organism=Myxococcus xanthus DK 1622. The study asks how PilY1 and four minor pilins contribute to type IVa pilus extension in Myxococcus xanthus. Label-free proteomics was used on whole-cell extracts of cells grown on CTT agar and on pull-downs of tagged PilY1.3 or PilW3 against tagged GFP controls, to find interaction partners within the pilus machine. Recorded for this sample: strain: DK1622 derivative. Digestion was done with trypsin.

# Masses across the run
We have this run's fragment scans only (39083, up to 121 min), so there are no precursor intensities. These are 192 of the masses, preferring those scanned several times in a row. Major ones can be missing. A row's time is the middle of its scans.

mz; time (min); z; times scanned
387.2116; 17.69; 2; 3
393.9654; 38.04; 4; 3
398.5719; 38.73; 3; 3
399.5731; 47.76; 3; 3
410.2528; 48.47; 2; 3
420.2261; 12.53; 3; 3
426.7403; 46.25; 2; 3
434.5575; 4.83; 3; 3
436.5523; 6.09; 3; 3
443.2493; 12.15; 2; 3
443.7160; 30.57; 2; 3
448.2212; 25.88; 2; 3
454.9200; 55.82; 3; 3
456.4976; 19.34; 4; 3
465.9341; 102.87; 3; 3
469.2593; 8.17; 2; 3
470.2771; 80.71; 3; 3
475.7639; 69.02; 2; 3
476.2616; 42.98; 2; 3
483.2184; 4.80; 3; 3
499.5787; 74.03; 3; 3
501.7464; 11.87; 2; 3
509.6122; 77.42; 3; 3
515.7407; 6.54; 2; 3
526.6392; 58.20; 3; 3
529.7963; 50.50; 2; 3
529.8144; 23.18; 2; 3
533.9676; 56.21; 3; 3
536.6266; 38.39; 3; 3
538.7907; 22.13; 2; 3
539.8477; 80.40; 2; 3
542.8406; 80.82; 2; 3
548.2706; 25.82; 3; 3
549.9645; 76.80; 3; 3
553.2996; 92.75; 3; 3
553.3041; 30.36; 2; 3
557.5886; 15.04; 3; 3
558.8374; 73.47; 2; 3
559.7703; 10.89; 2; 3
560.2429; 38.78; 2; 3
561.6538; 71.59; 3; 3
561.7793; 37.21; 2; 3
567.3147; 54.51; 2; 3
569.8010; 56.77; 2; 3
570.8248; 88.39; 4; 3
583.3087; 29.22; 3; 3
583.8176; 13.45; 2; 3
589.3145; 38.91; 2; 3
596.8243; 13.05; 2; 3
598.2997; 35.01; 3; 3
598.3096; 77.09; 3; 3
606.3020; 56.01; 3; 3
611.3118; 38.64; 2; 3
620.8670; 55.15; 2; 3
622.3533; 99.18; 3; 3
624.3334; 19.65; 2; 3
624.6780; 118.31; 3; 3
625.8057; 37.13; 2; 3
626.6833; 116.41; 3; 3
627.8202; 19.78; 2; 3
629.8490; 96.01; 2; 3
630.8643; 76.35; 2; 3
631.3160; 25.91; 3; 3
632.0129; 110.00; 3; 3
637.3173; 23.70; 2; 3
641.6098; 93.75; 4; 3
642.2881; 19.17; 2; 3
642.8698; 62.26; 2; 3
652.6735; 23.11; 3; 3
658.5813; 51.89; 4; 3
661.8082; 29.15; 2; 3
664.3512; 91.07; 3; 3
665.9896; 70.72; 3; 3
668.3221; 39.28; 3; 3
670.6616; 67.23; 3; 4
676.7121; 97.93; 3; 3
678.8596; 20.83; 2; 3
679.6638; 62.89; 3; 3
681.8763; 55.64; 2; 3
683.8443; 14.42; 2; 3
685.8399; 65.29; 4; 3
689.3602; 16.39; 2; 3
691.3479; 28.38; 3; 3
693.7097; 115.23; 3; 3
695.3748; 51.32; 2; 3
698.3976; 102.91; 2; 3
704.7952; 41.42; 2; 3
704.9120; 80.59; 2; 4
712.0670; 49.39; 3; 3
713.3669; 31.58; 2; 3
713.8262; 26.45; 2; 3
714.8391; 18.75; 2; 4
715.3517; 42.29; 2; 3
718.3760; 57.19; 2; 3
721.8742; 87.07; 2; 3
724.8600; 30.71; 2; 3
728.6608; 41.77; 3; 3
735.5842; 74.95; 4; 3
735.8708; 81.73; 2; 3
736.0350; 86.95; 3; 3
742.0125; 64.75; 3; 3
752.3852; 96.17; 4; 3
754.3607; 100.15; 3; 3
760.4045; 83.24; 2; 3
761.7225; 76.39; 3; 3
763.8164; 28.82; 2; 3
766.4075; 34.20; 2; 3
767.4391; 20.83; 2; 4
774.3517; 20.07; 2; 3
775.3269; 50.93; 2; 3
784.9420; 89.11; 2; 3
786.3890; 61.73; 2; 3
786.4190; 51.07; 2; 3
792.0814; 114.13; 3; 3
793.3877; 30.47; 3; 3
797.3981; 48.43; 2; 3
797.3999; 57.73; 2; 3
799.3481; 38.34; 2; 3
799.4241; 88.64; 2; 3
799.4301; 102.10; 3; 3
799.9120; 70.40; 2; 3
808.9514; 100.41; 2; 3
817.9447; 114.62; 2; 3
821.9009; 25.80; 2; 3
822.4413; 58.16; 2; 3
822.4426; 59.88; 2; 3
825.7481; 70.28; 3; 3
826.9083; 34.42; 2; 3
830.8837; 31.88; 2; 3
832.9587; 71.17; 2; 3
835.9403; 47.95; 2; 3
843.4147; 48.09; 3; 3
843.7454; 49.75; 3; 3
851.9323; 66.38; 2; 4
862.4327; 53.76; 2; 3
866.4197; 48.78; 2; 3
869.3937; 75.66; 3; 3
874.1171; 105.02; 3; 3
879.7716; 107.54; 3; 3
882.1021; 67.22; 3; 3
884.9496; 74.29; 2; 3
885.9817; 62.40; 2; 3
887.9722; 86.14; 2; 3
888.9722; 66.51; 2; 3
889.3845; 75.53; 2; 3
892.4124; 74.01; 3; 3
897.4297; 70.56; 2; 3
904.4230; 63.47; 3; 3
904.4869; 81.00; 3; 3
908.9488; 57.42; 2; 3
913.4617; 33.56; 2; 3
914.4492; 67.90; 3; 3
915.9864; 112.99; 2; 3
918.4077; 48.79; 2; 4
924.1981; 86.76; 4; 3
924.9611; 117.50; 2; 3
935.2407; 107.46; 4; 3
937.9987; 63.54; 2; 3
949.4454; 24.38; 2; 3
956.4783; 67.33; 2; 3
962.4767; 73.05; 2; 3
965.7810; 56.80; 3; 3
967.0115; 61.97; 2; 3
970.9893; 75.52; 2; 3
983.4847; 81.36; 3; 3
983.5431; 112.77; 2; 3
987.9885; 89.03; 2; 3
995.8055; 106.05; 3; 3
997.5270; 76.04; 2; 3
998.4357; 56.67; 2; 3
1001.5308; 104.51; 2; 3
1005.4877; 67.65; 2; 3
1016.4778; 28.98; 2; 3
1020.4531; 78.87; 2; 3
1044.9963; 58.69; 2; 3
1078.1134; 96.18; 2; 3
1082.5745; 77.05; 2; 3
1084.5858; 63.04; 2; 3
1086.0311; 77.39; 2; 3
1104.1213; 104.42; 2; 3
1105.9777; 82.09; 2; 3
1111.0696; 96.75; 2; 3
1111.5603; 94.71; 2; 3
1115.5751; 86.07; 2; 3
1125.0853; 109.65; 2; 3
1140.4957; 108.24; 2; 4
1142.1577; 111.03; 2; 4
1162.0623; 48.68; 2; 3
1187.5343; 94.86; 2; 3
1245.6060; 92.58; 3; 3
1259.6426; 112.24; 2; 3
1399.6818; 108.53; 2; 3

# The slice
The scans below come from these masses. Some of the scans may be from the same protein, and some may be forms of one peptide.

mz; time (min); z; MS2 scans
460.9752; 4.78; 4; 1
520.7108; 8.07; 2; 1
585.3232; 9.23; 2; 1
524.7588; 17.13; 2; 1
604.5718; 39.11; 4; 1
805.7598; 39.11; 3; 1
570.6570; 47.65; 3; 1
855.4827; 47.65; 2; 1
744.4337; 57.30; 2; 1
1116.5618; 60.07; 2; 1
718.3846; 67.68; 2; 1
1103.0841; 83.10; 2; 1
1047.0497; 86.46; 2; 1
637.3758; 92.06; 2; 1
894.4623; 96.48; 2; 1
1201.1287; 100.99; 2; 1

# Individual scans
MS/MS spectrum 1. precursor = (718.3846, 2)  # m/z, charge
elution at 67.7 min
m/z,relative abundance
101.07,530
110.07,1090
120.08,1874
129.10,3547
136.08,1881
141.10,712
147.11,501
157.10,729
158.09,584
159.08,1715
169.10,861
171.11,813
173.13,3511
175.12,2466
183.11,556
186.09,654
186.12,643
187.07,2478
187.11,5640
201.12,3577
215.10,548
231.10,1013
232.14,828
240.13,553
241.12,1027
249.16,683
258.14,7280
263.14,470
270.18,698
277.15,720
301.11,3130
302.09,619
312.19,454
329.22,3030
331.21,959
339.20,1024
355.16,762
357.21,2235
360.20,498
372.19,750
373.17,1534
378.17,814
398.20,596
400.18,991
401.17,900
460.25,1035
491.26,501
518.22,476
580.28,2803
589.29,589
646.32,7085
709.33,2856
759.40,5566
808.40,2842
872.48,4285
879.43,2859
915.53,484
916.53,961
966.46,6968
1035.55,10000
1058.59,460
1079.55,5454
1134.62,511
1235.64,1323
Leading candidate: SLGVLSAVEGYNAR
Match probability: 99%
Peak assignments:
136.08 → imm Y
158.09 → y1-NH3
173.13 → a2
175.12 → y1
183.11 → b2-H2O
201.12 → b2
240.13 → b3-H2O
258.14 → b3
270.18 → int LGV
329.22 → a4
339.20 → b4-H2O
357.21 → b4
360.20 → y3
580.28 → y5
709.33 → y6
808.40 → y7
879.43 → y8
966.46 → y9
1079.55 → y10
1235.64 → y12
Further peaks fit a co-eluting peptide: DANVYLIGEEVGR (2+), giving b2 187.07, y2 232.14, b3 301.11, y3 331.21, b4 400.18, y4 460.25, y5 589.29, y6 646.32, y7 759.40, y8 872.48, y9 1035.55, y10 1134.62

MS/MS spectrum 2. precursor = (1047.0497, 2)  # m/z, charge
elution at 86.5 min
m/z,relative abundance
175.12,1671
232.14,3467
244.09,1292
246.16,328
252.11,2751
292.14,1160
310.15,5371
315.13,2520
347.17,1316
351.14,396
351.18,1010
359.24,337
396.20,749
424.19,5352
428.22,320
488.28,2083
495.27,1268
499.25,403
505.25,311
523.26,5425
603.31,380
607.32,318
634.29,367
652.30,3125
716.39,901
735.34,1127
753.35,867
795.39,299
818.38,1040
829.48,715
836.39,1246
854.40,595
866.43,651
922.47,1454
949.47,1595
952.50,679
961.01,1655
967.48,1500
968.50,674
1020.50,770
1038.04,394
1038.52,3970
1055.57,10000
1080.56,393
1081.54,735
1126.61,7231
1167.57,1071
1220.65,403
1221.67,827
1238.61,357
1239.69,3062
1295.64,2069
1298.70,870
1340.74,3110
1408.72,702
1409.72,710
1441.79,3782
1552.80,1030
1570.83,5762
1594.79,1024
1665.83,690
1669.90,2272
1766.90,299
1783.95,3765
Leading candidate: TAHNVETTLAPELLDELAR
Match probability: 99%
Peak assignments:
175.12 → y1
246.16 → y2
252.11 → int HN
292.14 → b3-H2O
310.15 → b3
351.18 → int HNV
359.24 → y3
396.20 → a4
424.19 → b4
488.28 → y4
495.27 → a5
505.25 → b5-H2O
523.26 → b5
603.31 → y5
634.29 → b6-H2O
652.30 → b6
716.39 → y6
735.34 → b7-H2O
753.35 → b7
829.48 → y7
836.39 → b8-H2O
854.40 → b8
949.47 → b9-H2O
952.50 → y17-NH3^2+
961.01 → y17^2+
967.48 → b9
1020.50 → b10-H2O
1038.04 → precursor-H2O^2+
1038.52 → b10
1055.57 → y9
1126.61 → y10
1239.69 → y11
1340.74 → y12
1441.79 → y13
1570.83 → y14
1669.90 → y15
1766.90 → y16-NH3
1783.95 → y16

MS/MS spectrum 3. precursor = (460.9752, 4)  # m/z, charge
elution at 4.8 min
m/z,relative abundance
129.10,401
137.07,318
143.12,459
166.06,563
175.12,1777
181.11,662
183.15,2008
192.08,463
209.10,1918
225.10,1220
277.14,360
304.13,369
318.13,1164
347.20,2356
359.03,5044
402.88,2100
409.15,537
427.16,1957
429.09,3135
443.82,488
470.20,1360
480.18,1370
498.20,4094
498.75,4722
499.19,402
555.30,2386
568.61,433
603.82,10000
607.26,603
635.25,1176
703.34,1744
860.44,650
Leading candidate: HSSDAHPLHRPGSDTAR
Match probability: 99%
Peak assignments:
175.12 → y1
181.11 → int AH-CO
209.10 → int AH
225.10 → b2
318.13 → b6^2+
347.20 → y3
402.88 → y11^3+
409.15 → b4-H2O
427.16 → b4
470.20 → a5
480.18 → b5-H2O
498.20 → b5
498.75 → y9^2+
555.30 → y10^2+
568.61 → y16^3+
603.82 → y11^2+
607.26 → a6
635.25 → b6
703.34 → y7

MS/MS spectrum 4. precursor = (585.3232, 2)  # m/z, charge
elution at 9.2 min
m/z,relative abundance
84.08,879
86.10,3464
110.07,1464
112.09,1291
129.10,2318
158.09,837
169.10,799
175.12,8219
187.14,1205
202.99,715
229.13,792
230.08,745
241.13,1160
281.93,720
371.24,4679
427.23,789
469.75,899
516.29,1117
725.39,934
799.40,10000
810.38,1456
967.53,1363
Leading candidate: LTRPGEAQAAR
Match probability: 99%
Peak assignments:
86.10 → imm L/I
112.09 → imm R-NH3
158.09 → y1-NH3
175.12 → y1
187.14 → a2
229.13 → y2-NH3
371.24 → b3
427.23 → b8^2+
469.75 → y9-NH3^2+
516.29 → y5
725.39 → b7
799.40 → y8

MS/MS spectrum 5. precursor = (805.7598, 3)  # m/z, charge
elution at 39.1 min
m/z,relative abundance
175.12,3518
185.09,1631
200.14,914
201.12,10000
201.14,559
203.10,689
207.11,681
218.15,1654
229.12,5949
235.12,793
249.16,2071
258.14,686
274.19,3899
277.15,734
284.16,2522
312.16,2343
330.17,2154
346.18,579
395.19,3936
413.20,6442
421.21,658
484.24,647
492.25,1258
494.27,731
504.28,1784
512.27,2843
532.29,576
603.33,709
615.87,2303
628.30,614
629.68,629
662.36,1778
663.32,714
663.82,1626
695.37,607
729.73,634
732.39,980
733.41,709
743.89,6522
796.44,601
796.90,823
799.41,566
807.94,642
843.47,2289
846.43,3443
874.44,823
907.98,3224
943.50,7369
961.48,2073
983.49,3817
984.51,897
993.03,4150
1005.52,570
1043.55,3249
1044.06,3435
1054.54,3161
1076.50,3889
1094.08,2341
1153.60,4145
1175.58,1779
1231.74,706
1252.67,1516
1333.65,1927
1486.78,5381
Leading candidate: DLTTVAEAKPHVVAHNVETVER
Match probability: 99%
Peak assignments:
175.12 → y1
185.09 → int TT-H2O
200.14 → int AK
201.12 → a2
203.10 → int TT
229.12 → b2
235.12 → int PH
312.16 → b3-H2O
330.17 → b3
413.20 → b4-H2O
492.25 → y8^2+
504.28 → y4
512.27 → b5-H2O
695.37 → y12^2+
732.39 → y6
743.89 → y13^2+
799.41 → y14-NH3^2+
807.94 → y14^2+
843.47 → y15^2+
846.43 → y7
907.98 → y16^2+
943.50 → y17^2+
983.49 → y8
984.51 → y18-NH3^2+
993.03 → y18^2+
1043.55 → y19^2+
1054.54 → y9
1094.08 → y20^2+
1153.60 → y10
1252.67 → y11
1486.78 → y13

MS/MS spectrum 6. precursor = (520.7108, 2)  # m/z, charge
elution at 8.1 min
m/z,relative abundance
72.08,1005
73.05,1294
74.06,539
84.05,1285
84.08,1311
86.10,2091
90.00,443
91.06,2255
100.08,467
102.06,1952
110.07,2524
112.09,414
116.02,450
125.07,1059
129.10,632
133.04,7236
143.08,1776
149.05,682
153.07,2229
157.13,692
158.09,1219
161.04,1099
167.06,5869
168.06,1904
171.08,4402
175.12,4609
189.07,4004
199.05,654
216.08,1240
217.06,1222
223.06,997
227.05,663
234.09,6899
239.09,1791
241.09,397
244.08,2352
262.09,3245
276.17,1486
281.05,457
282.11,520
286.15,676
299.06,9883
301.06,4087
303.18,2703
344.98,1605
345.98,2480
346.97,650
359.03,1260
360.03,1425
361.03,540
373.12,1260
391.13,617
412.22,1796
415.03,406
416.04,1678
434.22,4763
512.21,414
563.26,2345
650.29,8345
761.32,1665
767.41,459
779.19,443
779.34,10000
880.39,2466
Leading candidate: C[Carbamidomethyl]TESEMGAR
Match probability: 99%
Peak assignments:
74.06 → imm T
84.05 → imm E-H2O
102.06 → imm E
112.09 → imm R-NH3
133.04 → a1
158.09 → y1-NH3
175.12 → y1
189.07 → int MG
234.09 → a2
244.08 → b2-H2O
262.09 → b2
286.15 → y3-NH3
303.18 → y3
373.12 → b3-H2O
391.13 → b3
434.22 → y4
563.26 → y5
650.29 → y6
761.32 → y7-H2O
779.34 → y7

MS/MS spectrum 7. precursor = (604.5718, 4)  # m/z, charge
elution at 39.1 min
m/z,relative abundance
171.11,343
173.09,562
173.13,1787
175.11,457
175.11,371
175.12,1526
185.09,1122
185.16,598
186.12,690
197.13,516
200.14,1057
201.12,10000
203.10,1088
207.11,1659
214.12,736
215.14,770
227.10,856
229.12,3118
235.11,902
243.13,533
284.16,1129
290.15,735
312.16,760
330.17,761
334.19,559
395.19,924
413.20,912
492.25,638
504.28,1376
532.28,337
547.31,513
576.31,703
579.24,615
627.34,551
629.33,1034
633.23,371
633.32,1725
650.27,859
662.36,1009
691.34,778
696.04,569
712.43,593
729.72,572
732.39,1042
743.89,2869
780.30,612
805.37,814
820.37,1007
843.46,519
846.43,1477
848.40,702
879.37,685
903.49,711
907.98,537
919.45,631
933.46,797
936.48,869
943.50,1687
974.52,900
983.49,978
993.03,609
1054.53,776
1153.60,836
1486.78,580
Same neutral mass as scan 5, at another charge and at about the same time. Recurring here: that scan's y9, y10, y13, y13^2+, y15^2+, y16^2+, y17^2+ and y18^2+.
Leading candidate: DLTTVAEAKPHVVAHNVETVER
Match probability: 99%
Peak assignments:
171.11 → int VA
175.11 → int TT-CO
175.12 → y1
185.09 → int TT-H2O
186.12 → int NV-CO
197.13 → int LT-H2O
200.14 → int AK
201.12 → a2
203.10 → int TT
214.12 → int NV
215.14 → int LT
229.12 → b2
312.16 → b3-H2O
330.17 → b3
334.19 → int PHV
413.20 → b4-H2O
492.25 → y8^2+
504.28 → y4
629.33 → y17^3+
633.32 → y5
662.36 → y18^3+
696.04 → y19^3+
729.72 → y20^3+
732.39 → y6
743.89 → y13^2+
843.46 → y15^2+
846.43 → y7
907.98 → y16^2+
943.50 → y17^2+
983.49 → y8
993.03 → y18^2+
1054.53 → y9
1153.60 → y10
1486.78 → y13

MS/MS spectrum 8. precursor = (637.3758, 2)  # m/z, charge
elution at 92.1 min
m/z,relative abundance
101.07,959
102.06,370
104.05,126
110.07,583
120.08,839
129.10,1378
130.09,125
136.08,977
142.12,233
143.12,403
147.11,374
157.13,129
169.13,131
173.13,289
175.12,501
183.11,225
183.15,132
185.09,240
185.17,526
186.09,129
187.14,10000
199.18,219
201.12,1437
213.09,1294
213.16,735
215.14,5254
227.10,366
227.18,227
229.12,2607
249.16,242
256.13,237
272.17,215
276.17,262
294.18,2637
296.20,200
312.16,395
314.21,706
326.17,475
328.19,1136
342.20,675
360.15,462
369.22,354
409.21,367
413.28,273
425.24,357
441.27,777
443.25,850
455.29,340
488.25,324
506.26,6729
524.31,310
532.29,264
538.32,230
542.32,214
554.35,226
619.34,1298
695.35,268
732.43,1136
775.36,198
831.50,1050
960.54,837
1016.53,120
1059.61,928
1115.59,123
Leading candidate: TIVEVLIPDFK
Match probability: 99%
Peak assignments:
102.06 → imm E
120.08 → imm F
129.10 → y1-H2O
130.09 → y1-NH3
147.11 → y1
185.09 → int PD-CO
185.17 → int IV-CO
187.14 → a2
199.18 → int LI-CO
201.12 → int VE-CO
213.09 → int PD
213.16 → int IV
215.14 → b2
227.18 → int LI
229.12 → int VE
276.17 → y2-H2O
294.18 → y2
296.20 → b3-H2O
314.21 → b3
326.17 → int IPD
328.19 → int VEV
342.20 → int IVE
360.15 → int PDF
409.21 → y3
425.24 → b4-H2O
441.27 → int IVEV
443.25 → b4
455.29 → int EVLI
488.25 → y4-H2O
506.26 → y4
524.31 → b5-H2O
542.32 → b5
619.34 → y5
732.43 → y6
831.50 → y7
960.54 → y8
1059.61 → y9

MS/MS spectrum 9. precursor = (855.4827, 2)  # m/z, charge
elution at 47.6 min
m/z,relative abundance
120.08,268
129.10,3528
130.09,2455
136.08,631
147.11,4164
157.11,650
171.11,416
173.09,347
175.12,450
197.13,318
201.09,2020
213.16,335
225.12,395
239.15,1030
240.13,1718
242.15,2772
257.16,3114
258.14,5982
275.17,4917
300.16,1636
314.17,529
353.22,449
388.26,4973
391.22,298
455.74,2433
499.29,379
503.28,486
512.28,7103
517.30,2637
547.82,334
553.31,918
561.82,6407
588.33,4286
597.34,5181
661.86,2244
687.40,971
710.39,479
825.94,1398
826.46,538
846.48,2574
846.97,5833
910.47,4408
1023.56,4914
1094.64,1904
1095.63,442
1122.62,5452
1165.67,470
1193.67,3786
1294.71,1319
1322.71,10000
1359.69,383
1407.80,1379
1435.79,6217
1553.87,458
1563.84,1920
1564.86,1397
Leading candidate: RPVQTQAELVAELQK
Match probability: 99%
Peak assignments:
129.10 → y1-H2O
130.09 → y1-NH3
147.11 → y1
171.11 → int VA
173.09 → int AE-CO
197.13 → int PV
201.09 → int AE
213.16 → int LV
242.15 → int LQ
257.16 → y2-H2O
258.14 → y2-NH3
275.17 → y2
300.16 → int VAE
314.17 → int AEL
388.26 → y3
391.22 → b7^2+
455.74 → b8^2+
499.29 → y4-H2O
503.28 → b9-H2O^2+
512.28 → b9^2+
517.30 → y4
553.31 → b10-NH3^2+
561.82 → b10^2+
588.33 → y5
597.34 → b11^2+
661.86 → b12^2+
687.40 → y6
710.39 → b6
846.48 → precursor-H2O^2+
846.97 → precursor-NH3^2+
910.47 → b8
1023.56 → b9
1094.64 → a10
1122.62 → b10
1165.67 → a11
1193.67 → b11
1294.71 → a12
1322.71 → b12
1407.80 → a13
1435.79 → b13
1553.87 → y14
1563.84 → b14

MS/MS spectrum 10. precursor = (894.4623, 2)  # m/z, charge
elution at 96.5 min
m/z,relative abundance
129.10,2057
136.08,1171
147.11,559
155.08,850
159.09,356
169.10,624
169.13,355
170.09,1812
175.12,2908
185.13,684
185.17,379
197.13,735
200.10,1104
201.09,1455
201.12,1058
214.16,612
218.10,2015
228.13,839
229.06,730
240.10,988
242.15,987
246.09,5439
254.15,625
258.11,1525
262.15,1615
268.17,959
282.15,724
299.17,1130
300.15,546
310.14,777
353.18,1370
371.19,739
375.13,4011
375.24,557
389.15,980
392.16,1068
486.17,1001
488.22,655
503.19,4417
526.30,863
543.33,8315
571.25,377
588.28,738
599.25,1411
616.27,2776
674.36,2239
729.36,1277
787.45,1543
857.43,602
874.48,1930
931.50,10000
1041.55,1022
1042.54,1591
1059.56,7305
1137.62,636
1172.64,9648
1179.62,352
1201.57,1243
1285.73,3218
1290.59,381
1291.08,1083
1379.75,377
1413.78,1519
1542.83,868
Leading candidate: NMEQILQGSLMPALSR
Match probability: 99%
Peak assignments:
169.10 → int PA
175.12 → y1
185.13 → int AL
201.12 → int SL
214.16 → int QI-CO
218.10 → a2
229.06 → b2-NH3
240.10 → int EQ-H2O
242.15 → int QI
246.09 → b2
258.11 → int EQ
262.15 → y2
299.17 → int LQG
353.18 → int EQI-H2O
371.19 → int EQI
375.13 → b3
375.24 → y3
389.15 → int MEQ
486.17 → b4-NH3
503.19 → b4
526.30 → y5-NH3
543.33 → y5
588.28 → a5
599.25 → b5-NH3
616.27 → b5
674.36 → y6
729.36 → b6
787.45 → y7
874.48 → y8
931.50 → y9
1041.55 → y10-H2O
1042.54 → y10-NH3
1059.56 → y10
1172.64 → y11
1285.73 → y12
1413.78 → y13
1542.83 → y14

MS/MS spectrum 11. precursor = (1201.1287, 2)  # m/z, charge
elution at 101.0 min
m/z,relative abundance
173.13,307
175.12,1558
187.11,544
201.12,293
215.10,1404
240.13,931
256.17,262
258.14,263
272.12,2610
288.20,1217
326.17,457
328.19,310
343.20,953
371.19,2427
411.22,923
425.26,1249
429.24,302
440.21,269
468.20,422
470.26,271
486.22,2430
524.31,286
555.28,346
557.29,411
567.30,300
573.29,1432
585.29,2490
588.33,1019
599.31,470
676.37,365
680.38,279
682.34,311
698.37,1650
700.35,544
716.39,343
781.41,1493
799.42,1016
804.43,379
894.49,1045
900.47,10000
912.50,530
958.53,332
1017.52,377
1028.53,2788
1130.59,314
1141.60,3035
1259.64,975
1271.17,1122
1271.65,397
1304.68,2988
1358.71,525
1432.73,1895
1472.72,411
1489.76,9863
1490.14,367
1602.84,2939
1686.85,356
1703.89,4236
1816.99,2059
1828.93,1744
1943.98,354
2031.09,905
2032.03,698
Leading candidate: DVGVDVLTLGQYLQPSQYHLR
Match probability: 99%
Peak assignments:
175.12 → y1
187.11 → a2
215.10 → b2
256.17 → int VGV
272.12 → b3
288.20 → y2
328.19 → int DVL
343.20 → a4
371.19 → b4
425.26 → y3
429.24 → int DVLT
468.20 → b5-H2O
486.22 → b5
557.29 → a6
585.29 → b6
588.33 → y4
698.37 → b7
716.39 → y5
781.41 → b8-H2O
799.42 → b8
894.49 → b9-H2O
900.47 → y7
912.50 → b9
958.53 → y16^2+
1028.53 → y8
1141.60 → y9
1304.68 → y10
1432.73 → y11
1472.72 → y12-NH3
1489.76 → y12
1602.84 → y13
1686.85 → y14-NH3
1703.89 → y14
1816.99 → y15
2031.09 → y17

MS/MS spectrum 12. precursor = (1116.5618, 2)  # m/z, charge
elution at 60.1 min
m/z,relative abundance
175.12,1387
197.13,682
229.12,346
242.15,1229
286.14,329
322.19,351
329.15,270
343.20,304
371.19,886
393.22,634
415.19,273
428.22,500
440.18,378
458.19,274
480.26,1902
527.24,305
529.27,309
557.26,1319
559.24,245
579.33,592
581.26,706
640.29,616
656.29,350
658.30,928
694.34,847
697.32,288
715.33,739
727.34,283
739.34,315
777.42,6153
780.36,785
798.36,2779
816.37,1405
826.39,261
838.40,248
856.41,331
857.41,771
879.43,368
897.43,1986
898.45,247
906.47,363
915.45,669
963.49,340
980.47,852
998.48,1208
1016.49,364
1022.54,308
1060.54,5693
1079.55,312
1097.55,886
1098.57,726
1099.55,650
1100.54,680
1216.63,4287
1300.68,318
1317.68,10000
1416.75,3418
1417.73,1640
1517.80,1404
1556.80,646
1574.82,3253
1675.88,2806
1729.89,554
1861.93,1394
Leading candidate: AAVEGETGTVTVGPGEPTVSAFR
Match probability: 99%
Peak assignments:
175.12 → y1
229.12 → int VE
242.15 → b3
286.14 → int VEG
322.19 → y2
343.20 → a4
371.19 → b4
393.22 → y3
428.22 → b5
480.26 → y4
529.27 → a6
557.26 → b6
579.33 → y5
640.29 → b7-H2O
658.30 → b7
697.32 → b8-H2O
715.33 → b8
777.42 → y7
798.36 → b9-H2O
816.37 → b9
897.43 → b10-H2O
906.47 → y8
915.45 → b10
963.49 → y9
998.48 → b11-H2O
1016.49 → b11
1060.54 → y10
1097.55 → b12-H2O
1099.55 → y11-H2O
1100.54 → y11-NH3
1216.63 → y12
1317.68 → y13
1416.75 → y14
1517.80 → y15
1556.80 → y16-H2O
1574.82 → y16
1675.88 → y17
1861.93 → y19

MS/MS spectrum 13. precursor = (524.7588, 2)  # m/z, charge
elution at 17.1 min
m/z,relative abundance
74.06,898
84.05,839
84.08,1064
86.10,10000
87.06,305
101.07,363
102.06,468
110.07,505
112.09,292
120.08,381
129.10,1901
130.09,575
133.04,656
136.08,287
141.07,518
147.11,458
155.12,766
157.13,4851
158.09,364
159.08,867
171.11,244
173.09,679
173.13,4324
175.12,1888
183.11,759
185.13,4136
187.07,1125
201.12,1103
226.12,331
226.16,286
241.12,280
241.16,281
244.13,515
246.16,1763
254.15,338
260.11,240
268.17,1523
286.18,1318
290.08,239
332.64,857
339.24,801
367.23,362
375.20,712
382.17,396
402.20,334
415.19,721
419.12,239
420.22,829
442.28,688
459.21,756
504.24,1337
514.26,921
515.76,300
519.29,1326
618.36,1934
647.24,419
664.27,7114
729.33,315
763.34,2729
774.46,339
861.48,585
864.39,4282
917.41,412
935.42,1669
Leading candidate: LATVC[Carbamidomethyl]EEAR
Match probability: 99%
Peak assignments:
74.06 → imm T
84.05 → imm E-H2O
86.10 → imm L/I
102.06 → imm E
112.09 → imm R-NH3
133.04 → imm C(cam)
157.13 → a2
158.09 → y1-NH3
173.09 → int AT
173.13 → int TV-CO
175.12 → y1
183.11 → int TV-H2O
185.13 → b2
201.12 → int TV
246.16 → y2
260.11 → int VC[Carbamidomethyl]
268.17 → b3-H2O
286.18 → b3
290.08 → int C[Carbamidomethyl]E
332.64 → y5^2+
367.23 → b4-H2O
375.20 → y3
382.17 → y6^2+
419.12 → int C[Carbamidomethyl]EE
459.21 → y8-H2O^2+
504.24 → y4
515.76 → precursor-H2O^2+
647.24 → y5-NH3
664.27 → y5
763.34 → y6
864.39 → y7
917.41 → y8-H2O
935.42 → y8

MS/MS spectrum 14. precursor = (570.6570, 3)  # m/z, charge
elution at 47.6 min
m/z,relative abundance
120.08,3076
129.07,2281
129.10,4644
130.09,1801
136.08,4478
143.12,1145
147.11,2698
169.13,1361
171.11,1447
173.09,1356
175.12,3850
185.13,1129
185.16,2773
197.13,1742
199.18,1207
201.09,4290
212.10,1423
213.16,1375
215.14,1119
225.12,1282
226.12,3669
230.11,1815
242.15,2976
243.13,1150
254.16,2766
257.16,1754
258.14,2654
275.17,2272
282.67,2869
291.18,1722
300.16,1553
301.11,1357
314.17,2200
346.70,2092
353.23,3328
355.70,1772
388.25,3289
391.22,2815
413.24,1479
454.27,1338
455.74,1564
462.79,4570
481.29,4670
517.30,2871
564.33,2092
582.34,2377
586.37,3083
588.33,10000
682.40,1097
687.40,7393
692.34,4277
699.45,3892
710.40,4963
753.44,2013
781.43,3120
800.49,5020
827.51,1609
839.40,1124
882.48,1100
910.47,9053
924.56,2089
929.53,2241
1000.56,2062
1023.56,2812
Same neutral mass as scan 9, at another charge and at about the same time. Shared peaks include that scan's b8^2+, b9, y1, y2, y3, y4, y5 and y6.
Leading candidate: RPVQTQAELVAELQK
Match probability: 99%
Peak assignments:
129.10 → y1-H2O
130.09 → y1-NH3
143.12 → int VA-CO
147.11 → y1
169.13 → int PV-CO
171.11 → int VA
173.09 → int AE-CO
185.16 → int LV-CO
197.13 → int PV
201.09 → int AE
212.10 → int QT-H2O
213.16 → int LV
215.14 → int EL-CO
225.12 → int EL-H2O
230.11 → int QT
242.15 → int LQ
243.13 → int EL
254.16 → b2
257.16 → y2-H2O
258.14 → y2-NH3
275.17 → y2
282.67 → b5-H2O^2+
300.16 → int VAE
346.70 → b6-H2O^2+
353.23 → b3
355.70 → b6^2+
388.25 → y3
391.22 → b7^2+
413.24 → int AELV
455.74 → b8^2+
481.29 → b4
517.30 → y4
564.33 → b5-H2O
582.34 → b5
588.33 → y5
682.40 → a6
687.40 → y6
710.40 → b6
753.44 → a7
781.43 → b7
800.49 → y7
882.48 → a8
910.47 → b8
929.53 → y8
1000.56 → y9
1023.56 → b9

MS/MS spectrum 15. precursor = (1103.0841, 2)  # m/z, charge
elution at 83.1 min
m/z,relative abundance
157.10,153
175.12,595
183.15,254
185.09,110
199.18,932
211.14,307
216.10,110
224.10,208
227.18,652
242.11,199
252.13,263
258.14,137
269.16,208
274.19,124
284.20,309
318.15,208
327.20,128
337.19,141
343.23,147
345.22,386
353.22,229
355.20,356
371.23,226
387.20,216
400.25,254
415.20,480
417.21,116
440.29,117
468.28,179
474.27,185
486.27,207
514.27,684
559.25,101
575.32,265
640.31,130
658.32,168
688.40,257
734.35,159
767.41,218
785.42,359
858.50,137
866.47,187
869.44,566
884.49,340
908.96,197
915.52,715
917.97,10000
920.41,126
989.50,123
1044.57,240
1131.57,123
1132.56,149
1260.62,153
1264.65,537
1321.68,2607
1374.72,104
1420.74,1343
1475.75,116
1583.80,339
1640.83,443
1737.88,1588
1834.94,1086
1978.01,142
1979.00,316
Leading candidate: LIGSPPGYVGYGEGGLLTEAVR
Match probability: 99%
Peak assignments:
157.10 → int VG
175.12 → y1
185.09 → int SP
199.18 → a2
224.10 → int GSP-H2O
227.18 → b2
242.11 → int GSP
252.13 → int PPG
258.14 → int IGS
274.19 → y2
284.20 → b3
318.15 → int PGY
343.23 → a4
345.22 → y3
353.22 → b4-H2O
355.20 → int IGSP
371.23 → b4
415.20 → int PPGY
417.21 → int PGYV
440.29 → a5
468.28 → b5
514.27 → int PPGYV
575.32 → y5
688.40 → y6
767.41 → b8-H2O
785.42 → b8
858.50 → y8
866.47 → b9-H2O
869.44 → y17^2+
884.49 → b9
908.96 → y18-H2O^2+
915.52 → y9
917.97 → y18^2+
1044.57 → y10
1264.65 → y12
1321.68 → y13
1420.74 → y14
1583.80 → y15
1640.83 → y16
1737.88 → y17
1834.94 → y18
1979.00 → y20

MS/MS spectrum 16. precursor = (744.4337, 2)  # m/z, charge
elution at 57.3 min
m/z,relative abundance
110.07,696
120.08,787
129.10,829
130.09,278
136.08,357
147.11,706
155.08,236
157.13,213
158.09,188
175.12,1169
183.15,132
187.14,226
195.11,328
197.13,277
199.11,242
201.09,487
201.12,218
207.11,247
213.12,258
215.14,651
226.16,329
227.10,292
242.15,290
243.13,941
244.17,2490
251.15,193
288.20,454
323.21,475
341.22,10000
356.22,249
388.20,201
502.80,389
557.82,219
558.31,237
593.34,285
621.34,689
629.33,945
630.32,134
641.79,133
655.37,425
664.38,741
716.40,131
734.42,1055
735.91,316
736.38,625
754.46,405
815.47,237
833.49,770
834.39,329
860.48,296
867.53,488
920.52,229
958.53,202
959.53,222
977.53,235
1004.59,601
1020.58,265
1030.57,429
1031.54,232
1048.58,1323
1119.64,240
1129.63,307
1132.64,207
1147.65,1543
Leading candidate: ELLQHLVSGAVPPK
Match probability: 99%
Peak assignments:
110.07 → imm H
129.10 → y1-H2O
130.09 → y1-NH3
147.11 → y1
195.11 → int PP
197.13 → int VP
215.14 → a2
226.16 → y2-H2O
242.15 → int LQ
243.13 → b2
244.17 → y2
251.15 → int HL
323.21 → y3-H2O
341.22 → y3
356.22 → b3
502.80 → y10^2+
557.82 → y11-H2O^2+
558.31 → y11-NH3^2+
593.34 → a5
621.34 → b5
655.37 → y7
716.40 → b6-H2O
734.42 → b6
735.91 → precursor-NH3^2+
815.47 → b7-H2O
833.49 → b7
867.53 → y9
920.52 → b8
959.53 → b9-H2O
1004.59 → y10
1030.57 → b10-H2O
1031.54 → b10-NH3
1048.58 → b10
1129.63 → b11-H2O
1132.64 → y11
1147.65 → b11

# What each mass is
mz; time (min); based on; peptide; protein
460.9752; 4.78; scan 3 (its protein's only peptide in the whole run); HSSDAHPLHRPGSDTAR; mobB/FdhD (rests on one peptide)
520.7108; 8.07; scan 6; C[Carbamidomethyl]TESEMGAR; clpB
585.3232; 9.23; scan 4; LTRPGEAQAAR; Polymerase/histidinol phosphatase N-terminal domain-containing protein (Q1D639)
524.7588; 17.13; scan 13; LATVC[Carbamidomethyl]EEAR; lipA
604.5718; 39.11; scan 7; DLTTVAEAKPHVVAHNVETVER; lipA
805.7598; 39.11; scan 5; DLTTVAEAKPHVVAHNVETVER; lipA
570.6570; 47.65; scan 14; RPVQTQAELVAELQK; Polymerase/histidinol phosphatase N-terminal domain-containing protein (Q1D639)
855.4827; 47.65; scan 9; RPVQTQAELVAELQK; Polymerase/histidinol phosphatase N-terminal domain-containing protein (Q1D639)
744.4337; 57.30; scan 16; ELLQHLVSGAVPPK; clpB
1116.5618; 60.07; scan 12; AAVEGETGTVTVGPGEPTVSAFR; Uncharacterized protein (Q1DDB4)
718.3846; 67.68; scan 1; SLGVLSAVEGYNAR; Polymerase/histidinol phosphatase N-terminal domain-containing protein (Q1D639)
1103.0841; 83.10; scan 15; LIGSPPGYVGYGEGGLLTEAVR; clpB
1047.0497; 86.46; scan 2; TAHNVETTLAPELLDELAR; clpB
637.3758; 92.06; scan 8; TIVEVLIPDFK; lipA
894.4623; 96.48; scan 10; NMEQILQGSLMPALSR; clpB
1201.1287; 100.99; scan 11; DVGVDVLTLGQYLQPSQYHLR; lipA

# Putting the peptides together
- Scans 1, 4, 9 and 14: 3 peptides of Polymerase/histidinol phosphatase N-terminal domain-containing protein (MXAN_3697, Q1D639). These scans cover residues 133-146, 188-202 and 216-226 of its 242 residues.
- Scans 2, 6, 10, 15 and 16: 5 peptides of ATP-dependent chaperone protein ClpB (clpB, Q1D2Z9). These scans cover residues 665-686, 809-827 and 829-867 of its 885 residues.
- Scans 5, 7, 8, 11 and 13: 4 peptides of Lipoyl synthase (lipA, Q1D4N0). These scans cover residues 33-41, 132-142, 147-168 and 223-243 of its 298 residues.